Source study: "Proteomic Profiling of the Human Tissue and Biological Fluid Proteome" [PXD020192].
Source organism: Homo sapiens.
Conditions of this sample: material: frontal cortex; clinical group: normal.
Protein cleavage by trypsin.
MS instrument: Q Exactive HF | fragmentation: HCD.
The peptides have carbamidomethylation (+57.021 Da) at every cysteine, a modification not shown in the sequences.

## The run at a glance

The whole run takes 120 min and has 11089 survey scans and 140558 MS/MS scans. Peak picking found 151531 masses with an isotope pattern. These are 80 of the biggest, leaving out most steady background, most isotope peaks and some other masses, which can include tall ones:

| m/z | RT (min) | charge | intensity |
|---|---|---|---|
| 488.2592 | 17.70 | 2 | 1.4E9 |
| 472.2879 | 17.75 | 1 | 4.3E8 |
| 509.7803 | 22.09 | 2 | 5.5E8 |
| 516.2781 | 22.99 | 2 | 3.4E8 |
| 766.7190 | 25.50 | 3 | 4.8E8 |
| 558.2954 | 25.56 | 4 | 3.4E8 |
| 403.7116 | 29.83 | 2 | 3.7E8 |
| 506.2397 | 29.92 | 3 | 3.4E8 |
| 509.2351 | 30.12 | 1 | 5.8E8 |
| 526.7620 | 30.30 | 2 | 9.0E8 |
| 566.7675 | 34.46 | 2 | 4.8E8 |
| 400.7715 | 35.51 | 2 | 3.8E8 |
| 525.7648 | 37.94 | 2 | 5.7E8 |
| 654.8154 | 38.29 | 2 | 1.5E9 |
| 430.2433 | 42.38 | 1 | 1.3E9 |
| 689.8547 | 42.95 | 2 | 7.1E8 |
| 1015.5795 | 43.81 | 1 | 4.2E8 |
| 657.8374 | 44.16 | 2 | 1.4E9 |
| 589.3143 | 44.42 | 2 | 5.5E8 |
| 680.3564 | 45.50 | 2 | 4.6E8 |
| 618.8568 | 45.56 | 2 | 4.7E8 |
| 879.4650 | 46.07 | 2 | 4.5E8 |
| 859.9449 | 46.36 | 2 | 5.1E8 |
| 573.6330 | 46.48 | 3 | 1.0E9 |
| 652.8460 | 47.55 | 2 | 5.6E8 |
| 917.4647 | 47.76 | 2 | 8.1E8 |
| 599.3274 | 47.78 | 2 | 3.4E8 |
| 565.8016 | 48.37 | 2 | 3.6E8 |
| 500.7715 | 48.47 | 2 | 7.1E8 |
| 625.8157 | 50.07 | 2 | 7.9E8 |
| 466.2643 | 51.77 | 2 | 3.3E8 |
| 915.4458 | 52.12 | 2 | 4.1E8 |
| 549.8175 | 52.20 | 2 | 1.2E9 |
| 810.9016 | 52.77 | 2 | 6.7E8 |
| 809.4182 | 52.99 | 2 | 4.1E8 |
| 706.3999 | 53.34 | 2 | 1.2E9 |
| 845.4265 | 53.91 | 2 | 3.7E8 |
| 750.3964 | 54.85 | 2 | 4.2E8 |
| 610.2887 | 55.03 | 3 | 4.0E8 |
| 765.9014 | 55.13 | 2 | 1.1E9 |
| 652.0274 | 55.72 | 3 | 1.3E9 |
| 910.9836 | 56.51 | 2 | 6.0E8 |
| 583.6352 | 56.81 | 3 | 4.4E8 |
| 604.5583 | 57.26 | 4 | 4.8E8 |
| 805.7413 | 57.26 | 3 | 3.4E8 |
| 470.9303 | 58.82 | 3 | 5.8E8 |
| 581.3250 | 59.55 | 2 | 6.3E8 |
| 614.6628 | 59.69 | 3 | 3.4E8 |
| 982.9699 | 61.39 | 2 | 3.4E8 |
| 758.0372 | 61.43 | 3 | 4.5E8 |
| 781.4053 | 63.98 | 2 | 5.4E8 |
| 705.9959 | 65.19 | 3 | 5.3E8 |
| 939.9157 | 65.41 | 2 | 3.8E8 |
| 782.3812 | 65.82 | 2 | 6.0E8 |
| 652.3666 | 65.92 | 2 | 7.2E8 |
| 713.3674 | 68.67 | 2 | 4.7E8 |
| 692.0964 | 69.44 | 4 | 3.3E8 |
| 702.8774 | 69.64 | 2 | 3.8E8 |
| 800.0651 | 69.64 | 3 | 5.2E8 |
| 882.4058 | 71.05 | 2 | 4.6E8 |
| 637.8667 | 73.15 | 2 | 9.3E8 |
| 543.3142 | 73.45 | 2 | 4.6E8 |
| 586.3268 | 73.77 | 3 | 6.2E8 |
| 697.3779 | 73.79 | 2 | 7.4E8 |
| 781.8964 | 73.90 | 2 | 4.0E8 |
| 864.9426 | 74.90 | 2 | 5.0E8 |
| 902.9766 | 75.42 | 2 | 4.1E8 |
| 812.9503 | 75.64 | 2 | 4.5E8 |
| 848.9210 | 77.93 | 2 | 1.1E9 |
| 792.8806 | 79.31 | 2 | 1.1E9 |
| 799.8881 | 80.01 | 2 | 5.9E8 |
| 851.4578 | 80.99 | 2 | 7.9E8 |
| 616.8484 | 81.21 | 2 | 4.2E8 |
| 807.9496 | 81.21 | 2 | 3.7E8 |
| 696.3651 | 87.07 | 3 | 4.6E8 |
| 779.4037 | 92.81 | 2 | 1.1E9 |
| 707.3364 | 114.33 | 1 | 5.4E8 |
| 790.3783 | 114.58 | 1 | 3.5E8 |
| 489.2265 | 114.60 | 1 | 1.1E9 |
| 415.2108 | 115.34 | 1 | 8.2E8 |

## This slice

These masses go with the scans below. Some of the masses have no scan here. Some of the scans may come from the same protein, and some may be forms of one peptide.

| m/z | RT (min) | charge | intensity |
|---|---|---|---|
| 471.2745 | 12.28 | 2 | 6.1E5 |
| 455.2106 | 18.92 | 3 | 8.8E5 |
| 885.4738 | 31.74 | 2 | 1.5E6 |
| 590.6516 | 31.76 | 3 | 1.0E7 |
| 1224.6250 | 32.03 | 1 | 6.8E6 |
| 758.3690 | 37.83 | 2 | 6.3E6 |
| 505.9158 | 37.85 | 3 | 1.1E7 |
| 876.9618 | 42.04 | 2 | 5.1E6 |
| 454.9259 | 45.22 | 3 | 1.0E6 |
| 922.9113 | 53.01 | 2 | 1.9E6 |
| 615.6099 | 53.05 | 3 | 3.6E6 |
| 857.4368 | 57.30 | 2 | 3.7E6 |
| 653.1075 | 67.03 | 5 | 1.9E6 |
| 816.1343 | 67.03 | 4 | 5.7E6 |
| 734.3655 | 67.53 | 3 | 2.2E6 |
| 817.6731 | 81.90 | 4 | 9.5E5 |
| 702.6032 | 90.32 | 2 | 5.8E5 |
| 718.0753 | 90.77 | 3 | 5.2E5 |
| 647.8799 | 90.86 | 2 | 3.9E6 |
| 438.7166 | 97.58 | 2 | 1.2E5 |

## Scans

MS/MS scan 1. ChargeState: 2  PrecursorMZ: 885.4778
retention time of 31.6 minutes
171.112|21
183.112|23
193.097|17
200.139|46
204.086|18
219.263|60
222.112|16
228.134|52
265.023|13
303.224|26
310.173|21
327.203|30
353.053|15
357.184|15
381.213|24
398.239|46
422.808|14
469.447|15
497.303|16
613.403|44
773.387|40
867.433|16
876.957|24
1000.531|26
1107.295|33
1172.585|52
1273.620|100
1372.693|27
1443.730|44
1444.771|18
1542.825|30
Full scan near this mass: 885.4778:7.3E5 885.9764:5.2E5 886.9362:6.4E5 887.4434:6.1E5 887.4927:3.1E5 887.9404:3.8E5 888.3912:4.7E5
Proposed peptides:
1. QVVAVTGDGTNDGPALKK | good
From: Plasma membrane calcium-transporting ATPase 1 (ATP2B1, P20020) (or a close relative)
Fragment annotation: [(613.403, "y6"), (1000.531, "y10"), (1172.585, "y12"), (1273.620, "y13"), (1372.693, "y14"), (1443.730, "y15"), (1542.825, "y16"), (228.134, "b2"), (327.203, "b3"), (398.239, "b4"), (497.303, "b5"), (310.173, "b3-17"), (381.213, "b4-17"), (200.139, "a2"), (876.957, "p-17(2+)"), (171.112, "int(VA)")]

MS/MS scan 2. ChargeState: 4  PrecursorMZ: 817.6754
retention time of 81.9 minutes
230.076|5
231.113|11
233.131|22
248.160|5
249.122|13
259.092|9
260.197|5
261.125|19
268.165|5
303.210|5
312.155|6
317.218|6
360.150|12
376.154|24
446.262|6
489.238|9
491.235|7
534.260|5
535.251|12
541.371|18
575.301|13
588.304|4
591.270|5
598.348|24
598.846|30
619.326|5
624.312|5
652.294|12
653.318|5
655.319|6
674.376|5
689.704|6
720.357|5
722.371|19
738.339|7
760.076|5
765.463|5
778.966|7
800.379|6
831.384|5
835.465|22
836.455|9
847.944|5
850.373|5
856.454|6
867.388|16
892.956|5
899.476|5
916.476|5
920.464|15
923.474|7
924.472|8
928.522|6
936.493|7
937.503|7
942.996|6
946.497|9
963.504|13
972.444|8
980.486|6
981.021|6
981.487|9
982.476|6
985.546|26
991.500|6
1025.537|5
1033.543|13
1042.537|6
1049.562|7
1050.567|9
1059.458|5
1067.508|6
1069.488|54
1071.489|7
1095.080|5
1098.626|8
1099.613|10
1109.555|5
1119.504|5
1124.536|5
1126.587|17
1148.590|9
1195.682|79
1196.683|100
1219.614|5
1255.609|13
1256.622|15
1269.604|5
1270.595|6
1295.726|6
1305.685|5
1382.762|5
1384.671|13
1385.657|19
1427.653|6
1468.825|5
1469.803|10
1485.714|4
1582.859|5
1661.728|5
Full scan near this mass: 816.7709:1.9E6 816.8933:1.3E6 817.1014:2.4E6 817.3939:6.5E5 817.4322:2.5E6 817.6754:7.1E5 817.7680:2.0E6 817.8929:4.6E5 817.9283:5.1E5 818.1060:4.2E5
Proposed peptides:
1. LKETSENALKKPVADCVISIPSFFTDAER with an M+2 precursor | good
From: Heat shock 70 kDa protein 4L (HSPA4L, O95757)
Fragment annotation: [(591.270, "y5"), (738.339, "y6"), (972.444, "y8"), (1069.488, "y9"), (535.251, "y9(2+)"), (1269.604, "y11"), (892.956, "b16(2+)"), (1042.537, "b19(2+)"), (867.388, "y7-18"), (1033.543, "b19-18(2+)")]

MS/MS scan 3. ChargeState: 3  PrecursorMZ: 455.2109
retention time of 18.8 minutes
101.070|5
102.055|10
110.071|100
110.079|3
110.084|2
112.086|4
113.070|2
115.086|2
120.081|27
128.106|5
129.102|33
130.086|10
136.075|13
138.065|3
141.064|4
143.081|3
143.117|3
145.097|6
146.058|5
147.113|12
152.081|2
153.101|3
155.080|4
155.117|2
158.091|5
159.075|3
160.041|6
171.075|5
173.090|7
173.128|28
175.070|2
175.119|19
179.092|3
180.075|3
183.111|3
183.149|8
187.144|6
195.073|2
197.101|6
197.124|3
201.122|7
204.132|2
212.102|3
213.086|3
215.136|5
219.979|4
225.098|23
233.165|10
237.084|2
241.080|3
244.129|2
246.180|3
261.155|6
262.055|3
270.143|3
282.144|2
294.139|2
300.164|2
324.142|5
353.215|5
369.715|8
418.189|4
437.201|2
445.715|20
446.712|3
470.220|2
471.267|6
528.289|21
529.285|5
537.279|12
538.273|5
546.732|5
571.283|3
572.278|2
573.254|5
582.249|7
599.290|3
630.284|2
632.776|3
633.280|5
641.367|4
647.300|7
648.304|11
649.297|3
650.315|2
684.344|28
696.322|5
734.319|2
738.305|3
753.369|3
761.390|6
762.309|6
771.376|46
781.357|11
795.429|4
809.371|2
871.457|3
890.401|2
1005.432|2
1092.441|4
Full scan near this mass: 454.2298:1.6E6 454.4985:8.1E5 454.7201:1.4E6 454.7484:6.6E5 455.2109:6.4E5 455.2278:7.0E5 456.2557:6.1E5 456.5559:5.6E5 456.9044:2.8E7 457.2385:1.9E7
Proposed peptides:
1. VTASDKYCYEK | firm
From: Disintegrin and metalloproteinase domain-containing protein 22 (ADAM22, Q9P0K1)
Fragment annotation: [(147.113, "y1"), (762.309, "y5"), (890.401, "y6"), (1005.432, "y7"), (1092.441, "y8"), (546.732, "y8(2+)"), (582.249, "y9(2+)"), (632.776, "y10(2+)"), (201.122, "b2"), (129.102, "y1-18"), (130.086, "y1-17"), (437.201, "y6-17(2+)"), (573.254, "y9-18(2+)"), (183.111, "b2-18"), (173.128, "a2"), (102.055, "E immonium"), (136.075, "Y immonium")]

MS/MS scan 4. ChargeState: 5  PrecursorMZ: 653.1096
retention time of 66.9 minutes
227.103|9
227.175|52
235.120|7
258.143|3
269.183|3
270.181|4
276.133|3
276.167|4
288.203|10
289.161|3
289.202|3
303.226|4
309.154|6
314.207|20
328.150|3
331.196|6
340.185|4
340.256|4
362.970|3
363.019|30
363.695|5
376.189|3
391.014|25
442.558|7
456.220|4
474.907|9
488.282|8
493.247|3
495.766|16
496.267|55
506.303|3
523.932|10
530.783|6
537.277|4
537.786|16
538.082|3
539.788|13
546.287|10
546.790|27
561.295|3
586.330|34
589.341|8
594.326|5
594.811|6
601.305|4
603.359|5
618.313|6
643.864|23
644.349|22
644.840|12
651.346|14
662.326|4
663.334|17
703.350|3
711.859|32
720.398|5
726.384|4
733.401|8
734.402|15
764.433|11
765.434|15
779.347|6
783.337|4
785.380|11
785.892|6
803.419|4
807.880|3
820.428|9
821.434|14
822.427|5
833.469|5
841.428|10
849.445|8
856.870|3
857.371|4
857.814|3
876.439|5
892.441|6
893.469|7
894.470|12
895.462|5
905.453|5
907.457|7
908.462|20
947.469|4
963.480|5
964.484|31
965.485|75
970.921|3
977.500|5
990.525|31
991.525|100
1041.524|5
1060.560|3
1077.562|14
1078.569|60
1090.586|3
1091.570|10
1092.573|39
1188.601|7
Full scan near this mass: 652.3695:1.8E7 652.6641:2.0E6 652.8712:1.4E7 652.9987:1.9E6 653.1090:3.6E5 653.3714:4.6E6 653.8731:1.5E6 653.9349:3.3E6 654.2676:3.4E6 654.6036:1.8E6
Proposed peptides:
1. KFTQCNIEEYHDFLNSGGGACLFNKPSK | good
From: Disintegrin and metalloproteinase domain-containing protein 22 (ADAM22, Q9P0K1)
Fragment annotation: [(331.196, "y3"), (720.398, "y6"), (561.295, "y10(2+)"), (618.313, "y12(2+)"), (276.167, "b2"), (779.347, "b6"), (892.441, "b7"), (783.337, "b12(2+)"), (856.870, "b13(2+)"), (857.371, "b13(2+) isotope")]
Likely co-fragmented peptide: VLTPELYAELR, 2+, precursor 652.37. Ions: y2 288.203, b3 314.207, y4 488.282, y5 651.346, y6 764.433, y7 893.469, y8 990.525, y9 1091.570

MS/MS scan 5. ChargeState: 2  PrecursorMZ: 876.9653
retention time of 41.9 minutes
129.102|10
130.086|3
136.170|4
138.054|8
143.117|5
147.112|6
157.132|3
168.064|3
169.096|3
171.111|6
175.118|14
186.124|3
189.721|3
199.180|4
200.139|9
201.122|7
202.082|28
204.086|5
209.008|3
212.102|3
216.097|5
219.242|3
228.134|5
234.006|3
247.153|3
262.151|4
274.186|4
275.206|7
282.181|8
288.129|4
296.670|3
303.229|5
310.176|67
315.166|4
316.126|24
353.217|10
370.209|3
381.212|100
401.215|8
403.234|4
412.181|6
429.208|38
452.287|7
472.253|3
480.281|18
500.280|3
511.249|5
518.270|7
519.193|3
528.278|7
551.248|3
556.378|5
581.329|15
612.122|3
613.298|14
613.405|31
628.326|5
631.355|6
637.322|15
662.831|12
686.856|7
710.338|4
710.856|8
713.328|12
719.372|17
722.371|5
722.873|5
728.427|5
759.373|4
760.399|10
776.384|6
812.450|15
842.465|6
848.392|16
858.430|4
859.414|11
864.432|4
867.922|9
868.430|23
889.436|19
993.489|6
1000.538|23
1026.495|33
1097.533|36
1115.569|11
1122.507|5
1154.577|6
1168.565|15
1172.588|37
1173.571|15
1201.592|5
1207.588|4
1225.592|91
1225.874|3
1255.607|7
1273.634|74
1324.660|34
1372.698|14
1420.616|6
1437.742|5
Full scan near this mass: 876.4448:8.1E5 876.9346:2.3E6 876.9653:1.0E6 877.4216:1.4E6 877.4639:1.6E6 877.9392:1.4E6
Compared with scan 1, the neutral mass is about 17.03 Da lighter. The peaks in common include scan 1's y6, y10, y12, y13 and y14. Shifted by that mass: that scan's b3 to 310.176, b4 to 381.212, b5 to 480.281.
Proposed peptides:
1. [-17.0265]-QVVAVTGDGTNDGPALKK | good
From: Plasma membrane calcium-transporting ATPase 1 (ATP2B1, P20020) (or a close relative)
Fragment annotation: [(147.112, "y1"), (275.206, "y2"), (556.378, "y5"), (613.405, "y6"), (728.427, "y7"), (842.465, "y8"), (1000.538, "y10"), (1115.569, "y11"), (1172.588, "y12"), (1273.634, "y13"), (637.322, "y13(2+)"), (1372.698, "y14"), (686.856, "y14(2+)"), (722.371, "y15(2+)"), (310.176, "b3"), (381.212, "b4"), (480.281, "b5"), (581.329, "b6"), (129.102, "y1-18"), (130.086, "y1-17"), (1154.577, "y12-18"), (1122.507, "b12-18"), (282.181, "a3"), (353.217, "a4"), (452.287, "a5"), (143.117, "int(VA-28)"), (169.096, "int(PA)"), (171.111, "int(VA)"), (201.122, "int(VT)"), (216.097, "int(TN)"), (722.873, "y15(2+) isotope")]

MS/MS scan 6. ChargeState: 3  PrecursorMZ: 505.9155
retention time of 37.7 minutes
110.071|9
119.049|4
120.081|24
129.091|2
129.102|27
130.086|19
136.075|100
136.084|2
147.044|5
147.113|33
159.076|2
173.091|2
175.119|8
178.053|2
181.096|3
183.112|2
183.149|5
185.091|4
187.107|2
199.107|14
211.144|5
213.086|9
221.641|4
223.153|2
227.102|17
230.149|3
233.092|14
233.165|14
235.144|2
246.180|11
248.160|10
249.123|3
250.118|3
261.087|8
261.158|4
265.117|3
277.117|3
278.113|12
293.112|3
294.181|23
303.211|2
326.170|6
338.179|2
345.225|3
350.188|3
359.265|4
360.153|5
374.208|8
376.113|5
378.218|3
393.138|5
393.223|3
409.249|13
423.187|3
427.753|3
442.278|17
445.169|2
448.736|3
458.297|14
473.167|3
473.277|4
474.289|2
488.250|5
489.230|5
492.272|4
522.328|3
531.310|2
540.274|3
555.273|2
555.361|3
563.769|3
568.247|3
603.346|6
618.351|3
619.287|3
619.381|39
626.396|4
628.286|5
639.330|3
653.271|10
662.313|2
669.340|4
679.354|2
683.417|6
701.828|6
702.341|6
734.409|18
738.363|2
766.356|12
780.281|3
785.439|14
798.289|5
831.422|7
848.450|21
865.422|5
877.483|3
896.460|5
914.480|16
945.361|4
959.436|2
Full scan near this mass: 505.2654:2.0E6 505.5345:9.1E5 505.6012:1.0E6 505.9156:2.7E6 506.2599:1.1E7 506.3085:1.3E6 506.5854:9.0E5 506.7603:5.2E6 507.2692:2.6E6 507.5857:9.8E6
Proposed peptides:
1. LFEETGHEDPITK | firm
From: Prolyl endopeptidase-like (PREPL, Q4J6C6)
Fragment annotation: [(147.113, "y1"), (248.160, "y2"), (458.297, "y4"), (896.460, "y8"), (448.736, "y8(2+)"), (563.769, "y10(2+)"), (628.286, "y11(2+)"), (701.828, "y12(2+)"), (261.158, "b2"), (129.102, "y1-18"), (130.086, "y1-17"), (230.149, "y2-18"), (619.287, "y11-18(2+)"), (233.165, "a2"), (110.071, "H immonium"), (120.081, "F immonium")]

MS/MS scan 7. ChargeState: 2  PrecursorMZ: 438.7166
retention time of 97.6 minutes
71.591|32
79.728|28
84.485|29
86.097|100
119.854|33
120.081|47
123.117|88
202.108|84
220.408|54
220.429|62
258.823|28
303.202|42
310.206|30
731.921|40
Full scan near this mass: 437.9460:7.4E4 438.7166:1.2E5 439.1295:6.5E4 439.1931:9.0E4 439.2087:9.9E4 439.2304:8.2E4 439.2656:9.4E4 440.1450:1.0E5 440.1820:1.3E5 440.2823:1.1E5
Proposed peptides:
1. M[+15.9949]PNGSAGVK | tentative
From: Heat shock 70 kDa protein 4L (HSPA4L, O95757), if the peptide is right
Fragment annotation: [(303.202, "y3")]

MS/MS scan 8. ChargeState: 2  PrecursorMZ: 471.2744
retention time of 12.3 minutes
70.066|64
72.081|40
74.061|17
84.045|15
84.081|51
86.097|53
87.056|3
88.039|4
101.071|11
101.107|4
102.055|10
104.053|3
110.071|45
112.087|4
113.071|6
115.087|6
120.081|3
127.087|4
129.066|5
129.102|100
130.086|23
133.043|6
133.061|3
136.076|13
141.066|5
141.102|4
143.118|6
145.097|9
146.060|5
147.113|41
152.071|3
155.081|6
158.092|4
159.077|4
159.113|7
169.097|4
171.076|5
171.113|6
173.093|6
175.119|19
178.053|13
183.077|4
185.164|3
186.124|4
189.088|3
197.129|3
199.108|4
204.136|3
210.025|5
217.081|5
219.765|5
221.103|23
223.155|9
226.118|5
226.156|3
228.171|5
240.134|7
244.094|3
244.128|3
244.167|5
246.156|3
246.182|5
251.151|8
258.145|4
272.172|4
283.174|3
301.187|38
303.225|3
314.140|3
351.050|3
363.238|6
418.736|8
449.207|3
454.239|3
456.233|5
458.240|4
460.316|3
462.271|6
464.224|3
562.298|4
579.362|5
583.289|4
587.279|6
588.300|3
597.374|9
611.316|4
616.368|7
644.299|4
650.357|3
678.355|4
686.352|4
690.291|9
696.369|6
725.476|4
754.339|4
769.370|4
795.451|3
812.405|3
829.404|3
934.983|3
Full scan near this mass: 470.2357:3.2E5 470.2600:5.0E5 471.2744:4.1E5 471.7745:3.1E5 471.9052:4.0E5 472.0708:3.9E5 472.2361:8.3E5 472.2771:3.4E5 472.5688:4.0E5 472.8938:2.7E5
Proposed peptides:
1. TDKHTLVK | firm
From: Plasma membrane calcium-transporting ATPase 1 (ATP2B1, P20020) (or a close relative)
Fragment annotation: [(147.113, "y1"), (246.182, "y2"), (460.316, "y4"), (597.374, "y5"), (725.476, "y6"), (363.238, "y6(2+)"), (217.081, "b2"), (583.289, "b5"), (696.369, "b6"), (795.451, "b7"), (129.102, "y1-18"), (130.086, "y1-17"), (228.171, "y2-18"), (579.362, "y5-18"), (464.224, "b4-18"), (678.355, "b6-18"), (74.061, "a1"), (189.088, "a2"), (462.271, "p-18(2+)"), (72.081, "V immonium"), (84.081, "K-17 immonium"), (86.097, "L/I immonium"), (88.039, "D immonium"), (101.107, "K immonium"), (110.071, "H immonium")]

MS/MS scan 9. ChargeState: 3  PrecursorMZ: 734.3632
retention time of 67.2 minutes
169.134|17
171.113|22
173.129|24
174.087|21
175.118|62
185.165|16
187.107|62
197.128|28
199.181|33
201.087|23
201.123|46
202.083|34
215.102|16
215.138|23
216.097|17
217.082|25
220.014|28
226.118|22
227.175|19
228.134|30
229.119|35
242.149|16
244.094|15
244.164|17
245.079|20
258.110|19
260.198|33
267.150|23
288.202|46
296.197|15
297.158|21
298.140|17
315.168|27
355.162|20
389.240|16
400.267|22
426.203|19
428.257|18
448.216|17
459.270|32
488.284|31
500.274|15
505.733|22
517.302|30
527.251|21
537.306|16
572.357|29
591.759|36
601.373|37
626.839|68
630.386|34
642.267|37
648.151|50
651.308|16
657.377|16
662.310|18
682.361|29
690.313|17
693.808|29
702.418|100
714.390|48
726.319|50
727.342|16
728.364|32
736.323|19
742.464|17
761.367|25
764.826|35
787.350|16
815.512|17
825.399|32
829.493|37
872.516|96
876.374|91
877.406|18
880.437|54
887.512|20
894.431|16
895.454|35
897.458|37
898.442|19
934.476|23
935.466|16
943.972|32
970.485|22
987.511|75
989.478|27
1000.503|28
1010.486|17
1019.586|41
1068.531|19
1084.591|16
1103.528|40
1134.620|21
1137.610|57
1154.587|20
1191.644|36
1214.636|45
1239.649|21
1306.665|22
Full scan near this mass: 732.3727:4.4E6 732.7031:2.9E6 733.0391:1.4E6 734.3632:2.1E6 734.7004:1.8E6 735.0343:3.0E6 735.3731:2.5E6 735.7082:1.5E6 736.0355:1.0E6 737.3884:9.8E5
Proposed peptides:
1. NSLKEAN[+0.9840]HDGDFGITLAELR | good
From: Plasma membrane calcium-transporting ATPase 1 (ATP2B1, P20020)
Fragment annotation: [(175.118, "y1"), (288.202, "y2"), (488.284, "y4"), (601.373, "y5"), (702.418, "y6"), (815.512, "y7"), (872.516, "y8"), (1019.586, "y9"), (1134.620, "y10"), (1191.644, "y11"), (1306.665, "y12"), (943.972, "y17(2+)"), (1000.503, "y18(2+)"), (202.083, "b2"), (315.168, "b3"), (448.216, "b8(2+)"), (505.733, "b9(2+)"), (591.759, "b11(2+)"), (693.808, "b13(2+)"), (428.257, "y8-17(2+)"), (935.466, "y17-17(2+)"), (297.158, "b3-18"), (298.140, "b3-17"), (877.406, "b8-18"), (174.087, "a2"), (728.364, "p-18(3+)")]

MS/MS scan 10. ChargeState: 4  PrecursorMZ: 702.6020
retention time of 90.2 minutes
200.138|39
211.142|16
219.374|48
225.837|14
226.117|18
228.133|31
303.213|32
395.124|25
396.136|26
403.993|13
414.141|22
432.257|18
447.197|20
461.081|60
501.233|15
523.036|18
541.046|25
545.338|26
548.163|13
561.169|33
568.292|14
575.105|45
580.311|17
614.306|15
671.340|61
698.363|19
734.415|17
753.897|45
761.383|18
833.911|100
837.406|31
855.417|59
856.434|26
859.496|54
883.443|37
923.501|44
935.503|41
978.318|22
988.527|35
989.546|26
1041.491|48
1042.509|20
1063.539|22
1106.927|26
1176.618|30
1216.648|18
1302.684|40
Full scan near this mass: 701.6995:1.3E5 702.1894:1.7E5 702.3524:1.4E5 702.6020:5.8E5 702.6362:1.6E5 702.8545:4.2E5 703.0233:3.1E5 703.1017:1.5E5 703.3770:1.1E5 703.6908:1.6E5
Proposed peptides:
1. KAEGDLGPSWVCGFSNLESQVLEKR with an M+1 precursor | firm
From: Tubulin-specific chaperone C (TBCC, Q15814)
Fragment annotation: [(303.213, "y2"), (432.257, "y3"), (545.338, "y4"), (859.496, "y7"), (988.527, "y8"), (1302.684, "y11"), (753.897, "y13(2+)"), (833.911, "y14(2+)"), (883.443, "y15(2+)"), (200.138, "b2"), (501.233, "b5"), (614.306, "b6"), (671.340, "b7"), (855.417, "b9"), (1041.491, "b10"), (837.406, "b9-18"), (228.133, "int(NL)")]

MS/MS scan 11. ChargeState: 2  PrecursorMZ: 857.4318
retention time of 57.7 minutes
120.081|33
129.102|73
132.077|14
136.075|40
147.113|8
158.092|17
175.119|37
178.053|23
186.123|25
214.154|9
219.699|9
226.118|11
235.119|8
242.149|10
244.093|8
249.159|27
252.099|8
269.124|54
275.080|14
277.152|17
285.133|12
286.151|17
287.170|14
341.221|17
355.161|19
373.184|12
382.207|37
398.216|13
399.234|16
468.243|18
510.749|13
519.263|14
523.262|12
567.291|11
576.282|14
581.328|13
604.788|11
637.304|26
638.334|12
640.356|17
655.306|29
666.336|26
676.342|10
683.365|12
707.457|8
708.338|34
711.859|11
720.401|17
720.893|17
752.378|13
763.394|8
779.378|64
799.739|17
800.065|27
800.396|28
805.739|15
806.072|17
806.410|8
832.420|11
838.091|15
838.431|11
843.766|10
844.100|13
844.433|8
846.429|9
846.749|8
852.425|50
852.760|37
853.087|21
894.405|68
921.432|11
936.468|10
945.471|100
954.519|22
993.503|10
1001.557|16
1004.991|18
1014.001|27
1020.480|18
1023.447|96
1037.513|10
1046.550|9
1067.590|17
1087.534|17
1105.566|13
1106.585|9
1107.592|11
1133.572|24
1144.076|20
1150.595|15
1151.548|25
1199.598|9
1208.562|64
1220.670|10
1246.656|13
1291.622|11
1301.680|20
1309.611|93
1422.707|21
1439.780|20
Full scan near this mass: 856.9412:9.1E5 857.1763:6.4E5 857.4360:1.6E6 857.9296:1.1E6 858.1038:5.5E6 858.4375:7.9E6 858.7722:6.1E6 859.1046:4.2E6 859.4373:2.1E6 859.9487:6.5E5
Proposed peptides:
1. NCPFQLCSPIRPPK | good
From: Prolyl endopeptidase-like (PREPL, Q4J6C6)
Fragment annotation: [(147.113, "y1"), (341.221, "y3"), (707.457, "y6"), (954.519, "y8"), (1067.590, "y9"), (1439.780, "y12"), (720.401, "y12(2+)"), (800.396, "y13(2+)"), (275.080, "b2"), (129.102, "y1-18"), (120.081, "F immonium")]

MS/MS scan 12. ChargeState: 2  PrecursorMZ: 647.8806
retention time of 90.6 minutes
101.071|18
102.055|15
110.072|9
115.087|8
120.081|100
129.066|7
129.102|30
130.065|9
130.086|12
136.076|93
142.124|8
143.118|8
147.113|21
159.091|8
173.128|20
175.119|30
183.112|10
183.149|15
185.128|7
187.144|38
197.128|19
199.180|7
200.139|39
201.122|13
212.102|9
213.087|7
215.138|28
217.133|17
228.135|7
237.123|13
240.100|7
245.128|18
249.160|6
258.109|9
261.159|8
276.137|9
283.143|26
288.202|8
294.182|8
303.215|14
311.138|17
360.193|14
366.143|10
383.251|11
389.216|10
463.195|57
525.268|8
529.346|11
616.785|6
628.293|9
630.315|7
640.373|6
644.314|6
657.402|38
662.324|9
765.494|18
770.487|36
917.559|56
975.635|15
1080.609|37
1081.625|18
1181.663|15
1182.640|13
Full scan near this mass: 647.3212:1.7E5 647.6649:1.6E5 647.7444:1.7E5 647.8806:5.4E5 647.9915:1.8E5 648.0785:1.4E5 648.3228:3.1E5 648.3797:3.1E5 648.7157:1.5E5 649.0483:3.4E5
Proposed peptides:
1. ITYFIQQLLR | firm
From: Actin-related protein 3 (ACTR3, P61158) (or a close relative)
Fragment annotation: [(175.119, "y1"), (288.202, "y2"), (529.346, "y4"), (657.402, "y5"), (770.487, "y6"), (917.559, "y7"), (1080.609, "y8"), (1181.663, "y9"), (215.138, "b2"), (525.268, "b4"), (640.373, "y5-17"), (197.128, "b2-18"), (360.193, "b3-18"), (187.144, "a2"), (261.159, "int(FI)"), (283.143, "int(YF-28)"), (311.138, "int(YF)"), (389.216, "int(FIQ)"), (101.071, "Q immonium"), (120.081, "F immonium"), (136.076, "Y immonium")]

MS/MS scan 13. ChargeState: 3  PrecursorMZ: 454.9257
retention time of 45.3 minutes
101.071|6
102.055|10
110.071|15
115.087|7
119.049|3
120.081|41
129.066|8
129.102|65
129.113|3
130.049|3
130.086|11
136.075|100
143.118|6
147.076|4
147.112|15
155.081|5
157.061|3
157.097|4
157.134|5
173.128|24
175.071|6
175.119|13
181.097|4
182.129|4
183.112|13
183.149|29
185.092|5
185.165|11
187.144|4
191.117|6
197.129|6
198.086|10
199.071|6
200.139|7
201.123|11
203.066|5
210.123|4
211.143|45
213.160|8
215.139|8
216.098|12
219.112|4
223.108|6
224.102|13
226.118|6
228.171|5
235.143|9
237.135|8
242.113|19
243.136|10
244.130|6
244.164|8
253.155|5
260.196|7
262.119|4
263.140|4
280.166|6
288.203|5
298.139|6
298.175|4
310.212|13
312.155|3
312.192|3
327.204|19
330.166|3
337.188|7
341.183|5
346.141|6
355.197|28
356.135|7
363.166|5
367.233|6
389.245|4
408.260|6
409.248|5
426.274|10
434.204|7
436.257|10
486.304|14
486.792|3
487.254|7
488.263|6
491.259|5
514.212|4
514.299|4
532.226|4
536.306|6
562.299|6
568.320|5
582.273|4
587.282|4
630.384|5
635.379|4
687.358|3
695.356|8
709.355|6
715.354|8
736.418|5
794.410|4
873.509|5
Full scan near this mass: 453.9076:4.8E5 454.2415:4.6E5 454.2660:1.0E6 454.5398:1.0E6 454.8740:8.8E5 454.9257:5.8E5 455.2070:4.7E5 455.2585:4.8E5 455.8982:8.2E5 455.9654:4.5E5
Proposed peptides:
1. QVYVDKLQELK | firm
From: Heat shock 70 kDa protein 4L (HSPA4L, O95757)
Fragment annotation: [(147.112, "y1"), (260.196, "y2"), (389.245, "y3"), (630.384, "y5"), (873.509, "y7"), (486.792, "y8(2+)"), (568.320, "y9(2+)"), (129.102, "y1-18"), (130.086, "y1-17"), (210.123, "b2-18"), (587.282, "b5-18"), (101.071, "a1"), (200.139, "a2"), (102.055, "E immonium"), (136.075, "Y immonium")]

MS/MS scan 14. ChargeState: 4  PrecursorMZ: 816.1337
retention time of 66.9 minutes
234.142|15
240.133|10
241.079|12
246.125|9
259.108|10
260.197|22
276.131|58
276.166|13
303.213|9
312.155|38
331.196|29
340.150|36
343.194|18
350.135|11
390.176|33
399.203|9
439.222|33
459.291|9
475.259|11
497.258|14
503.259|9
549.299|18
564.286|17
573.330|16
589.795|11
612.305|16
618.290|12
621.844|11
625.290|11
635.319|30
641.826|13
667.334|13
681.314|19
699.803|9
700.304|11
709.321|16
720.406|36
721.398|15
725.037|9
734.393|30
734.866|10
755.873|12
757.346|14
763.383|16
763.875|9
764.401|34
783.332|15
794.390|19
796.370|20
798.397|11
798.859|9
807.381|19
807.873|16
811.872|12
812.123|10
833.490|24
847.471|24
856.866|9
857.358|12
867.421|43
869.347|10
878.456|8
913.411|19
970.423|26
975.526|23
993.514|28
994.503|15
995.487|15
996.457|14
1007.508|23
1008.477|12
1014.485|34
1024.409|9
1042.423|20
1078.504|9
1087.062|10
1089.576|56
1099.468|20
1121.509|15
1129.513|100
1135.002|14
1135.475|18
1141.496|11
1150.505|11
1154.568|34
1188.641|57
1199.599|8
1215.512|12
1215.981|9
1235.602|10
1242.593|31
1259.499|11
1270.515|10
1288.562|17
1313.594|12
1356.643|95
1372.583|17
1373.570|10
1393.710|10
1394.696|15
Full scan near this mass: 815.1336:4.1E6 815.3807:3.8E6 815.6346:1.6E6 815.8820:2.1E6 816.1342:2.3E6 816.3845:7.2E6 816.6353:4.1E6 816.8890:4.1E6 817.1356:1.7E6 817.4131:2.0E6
Same neutral mass as scan 4, at another charge and at about the same time. Shared peaks include scan 4's b2, b12(2+), b13(2+), y3 and y6.
Proposed peptides:
1. KFTQCNIEEYHDFLNSGGGACLFNKPSK | firm
From: Disintegrin and metalloproteinase domain-containing protein 22 (ADAM22, Q9P0K1)
Fragment annotation: [(234.142, "y2"), (331.196, "y3"), (459.291, "y4"), (573.330, "y5"), (720.406, "y6"), (833.490, "y7"), (993.514, "y8"), (497.258, "y8(2+)"), (589.795, "y11(2+)"), (1235.602, "y12"), (276.166, "b2"), (390.176, "b6(2+)"), (1150.505, "b9"), (1313.594, "b10"), (783.332, "b12(2+)"), (856.866, "b13(2+)"), (913.411, "b14(2+)"), (970.423, "b15(2+)"), (1099.468, "b19(2+)"), (1135.002, "b20(2+)"), (975.526, "y8-18"), (811.872, "p-17(4+)"), (812.123, "p-17(4+) isotope")]

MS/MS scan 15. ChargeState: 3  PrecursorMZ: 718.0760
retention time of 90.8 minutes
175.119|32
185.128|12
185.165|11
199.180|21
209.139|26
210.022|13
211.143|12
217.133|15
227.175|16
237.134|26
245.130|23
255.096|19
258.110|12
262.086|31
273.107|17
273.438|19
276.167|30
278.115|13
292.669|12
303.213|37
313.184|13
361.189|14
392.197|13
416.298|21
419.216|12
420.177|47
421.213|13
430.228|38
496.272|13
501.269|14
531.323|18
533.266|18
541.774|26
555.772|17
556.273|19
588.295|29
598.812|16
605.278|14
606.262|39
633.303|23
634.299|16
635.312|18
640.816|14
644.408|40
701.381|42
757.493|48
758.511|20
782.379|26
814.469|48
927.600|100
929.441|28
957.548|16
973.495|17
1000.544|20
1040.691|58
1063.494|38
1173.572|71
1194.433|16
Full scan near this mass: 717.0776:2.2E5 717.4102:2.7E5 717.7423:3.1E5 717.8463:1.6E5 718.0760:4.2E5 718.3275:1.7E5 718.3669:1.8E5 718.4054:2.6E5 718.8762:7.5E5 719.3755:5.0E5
Proposed peptides:
1. HVGNKTECALLGLLLDLKR with an M+2 precursor | firm
From: Plasma membrane calcium-transporting ATPase 1 (ATP2B1, P20020)
Fragment annotation: [(175.119, "y1"), (303.213, "y2"), (416.298, "y3"), (531.323, "y4"), (644.408, "y5"), (757.493, "y6"), (927.600, "y8"), (1040.691, "y9"), (957.548, "y17(2+)"), (237.134, "b2"), (555.772, "b10(2+)"), (640.816, "b12(2+)"), (209.139, "a2"), (556.273, "b10(2+) isotope")]

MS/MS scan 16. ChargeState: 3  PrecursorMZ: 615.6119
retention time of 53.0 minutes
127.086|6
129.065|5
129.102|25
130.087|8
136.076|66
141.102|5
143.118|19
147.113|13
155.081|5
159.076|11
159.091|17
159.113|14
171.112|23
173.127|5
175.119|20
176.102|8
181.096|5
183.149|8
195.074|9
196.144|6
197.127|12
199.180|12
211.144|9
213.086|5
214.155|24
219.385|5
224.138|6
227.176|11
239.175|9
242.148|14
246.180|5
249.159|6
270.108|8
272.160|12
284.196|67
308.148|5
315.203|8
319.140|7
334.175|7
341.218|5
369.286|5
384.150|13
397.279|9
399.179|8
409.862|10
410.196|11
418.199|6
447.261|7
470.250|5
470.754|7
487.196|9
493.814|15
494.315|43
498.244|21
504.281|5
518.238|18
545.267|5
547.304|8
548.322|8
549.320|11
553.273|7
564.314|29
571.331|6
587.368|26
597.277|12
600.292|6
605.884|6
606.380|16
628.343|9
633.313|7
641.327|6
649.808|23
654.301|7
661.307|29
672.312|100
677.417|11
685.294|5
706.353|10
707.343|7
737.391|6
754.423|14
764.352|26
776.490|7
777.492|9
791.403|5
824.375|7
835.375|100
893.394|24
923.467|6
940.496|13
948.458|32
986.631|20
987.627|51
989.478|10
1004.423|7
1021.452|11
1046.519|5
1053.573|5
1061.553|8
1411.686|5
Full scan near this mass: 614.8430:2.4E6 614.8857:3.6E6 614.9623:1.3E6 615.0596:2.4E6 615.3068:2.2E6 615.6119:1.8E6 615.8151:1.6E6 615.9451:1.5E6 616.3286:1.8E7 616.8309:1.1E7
Proposed peptides:
1. HGGFVYYQEGCCLVR | firm
From: Prolyl endopeptidase-like (PREPL, Q4J6C6)
Fragment annotation: [(175.119, "y1"), (547.304, "y4"), (764.352, "y6"), (893.394, "y7"), (1021.452, "y8"), (399.179, "b4"), (498.244, "b5"), (661.307, "b6"), (824.375, "b7"), (1004.423, "y8-17"), (470.250, "a5"), (633.313, "a6"), (136.076, "Y immonium")]
Likely co-fragmented peptide: GILLYGPPGCGK, 2+, precursor 616.33. Ions: y1 147.113, b2 171.112, b3 284.196, b4 397.279, y5 518.238, y7 672.312, y8 835.375, y9 948.458

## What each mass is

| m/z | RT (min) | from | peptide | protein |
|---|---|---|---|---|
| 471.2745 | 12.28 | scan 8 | TDKHTLVK | ATP2B1 (or a close relative) |
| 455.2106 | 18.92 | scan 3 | VTASDKYCYEK | ADAM22 |
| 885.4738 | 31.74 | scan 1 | QVVAVTGDGTNDGPALKK | ATP2B1 (or a close relative) |
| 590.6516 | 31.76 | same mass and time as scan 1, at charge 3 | QVVAVTGDGTNDGPALKK | ATP2B1 (or a close relative) |
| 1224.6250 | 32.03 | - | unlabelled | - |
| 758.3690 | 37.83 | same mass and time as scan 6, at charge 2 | LFEETGHEDPITK | PREPL |
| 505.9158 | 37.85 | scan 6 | LFEETGHEDPITK | PREPL |
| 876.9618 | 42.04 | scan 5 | [-17.0265]-QVVAVTGDGTNDGPALKK | ATP2B1 (or a close relative) |
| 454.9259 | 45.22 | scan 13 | QVYVDKLQELK | HSPA4L |
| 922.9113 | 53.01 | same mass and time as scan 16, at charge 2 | HGGFVYYQEGCCLVR | PREPL |
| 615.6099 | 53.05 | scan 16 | HGGFVYYQEGCCLVR | PREPL |
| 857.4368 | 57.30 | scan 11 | NCPFQLCSPIRPPK | PREPL |
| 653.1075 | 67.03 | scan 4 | KFTQCNIEEYHDFLNSGGGACLFNKPSK | ADAM22 |
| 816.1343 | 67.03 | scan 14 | KFTQCNIEEYHDFLNSGGGACLFNKPSK | ADAM22 |
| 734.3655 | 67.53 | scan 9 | NSLKEAN[+0.9840]HDGDFGITLAELR | ATP2B1 |
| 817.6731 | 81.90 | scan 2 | LKETSENALKKPVADCVISIPSFFTDAER with an M+2 precursor | HSPA4L |
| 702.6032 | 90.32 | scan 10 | KAEGDLGPSWVCGFSNLESQVLEKR with an M+1 precursor | TBCC |
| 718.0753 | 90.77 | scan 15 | HVGNKTECALLGLLLDLKR with an M+2 precursor | ATP2B1 |
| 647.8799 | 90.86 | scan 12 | ITYFIQQLLR | ACTR3 (or a close relative) |
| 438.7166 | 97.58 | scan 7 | M[+15.9949]PNGSAGVK (uncertain) | HSPA4L, if the peptide is right |

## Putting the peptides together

- Scans 1, 5, 8, 9 and 15: 4 peptides of Plasma membrane calcium-transporting ATPase 1 (ATP2B1, P20020). These scans cover residues 16-35, 540-558, 771-778 and 790-807 of its 1220 residues. 2 of the peptides could also come from a close relative.
- Scans 2 and 13: 2 peptides of Heat shock 70 kDa protein 4L (HSPA4L, O95757). These scans cover residues 125-153 and 672-682 of its 839 residues. Scan 7 may belong here too.
- Scans 3, 4 and 14: 2 peptides of Disintegrin and metalloproteinase domain-containing protein 22 (ADAM22, Q9P0K1). These scans cover residues 413-440 and 562-572 of its 906 residues.
- Scans 6, 11 and 16: 3 peptides of Prolyl endopeptidase-like (PREPL, Q4J6C6). These scans cover residues 117-131, 403-416 and 427-439 of its 727 residues.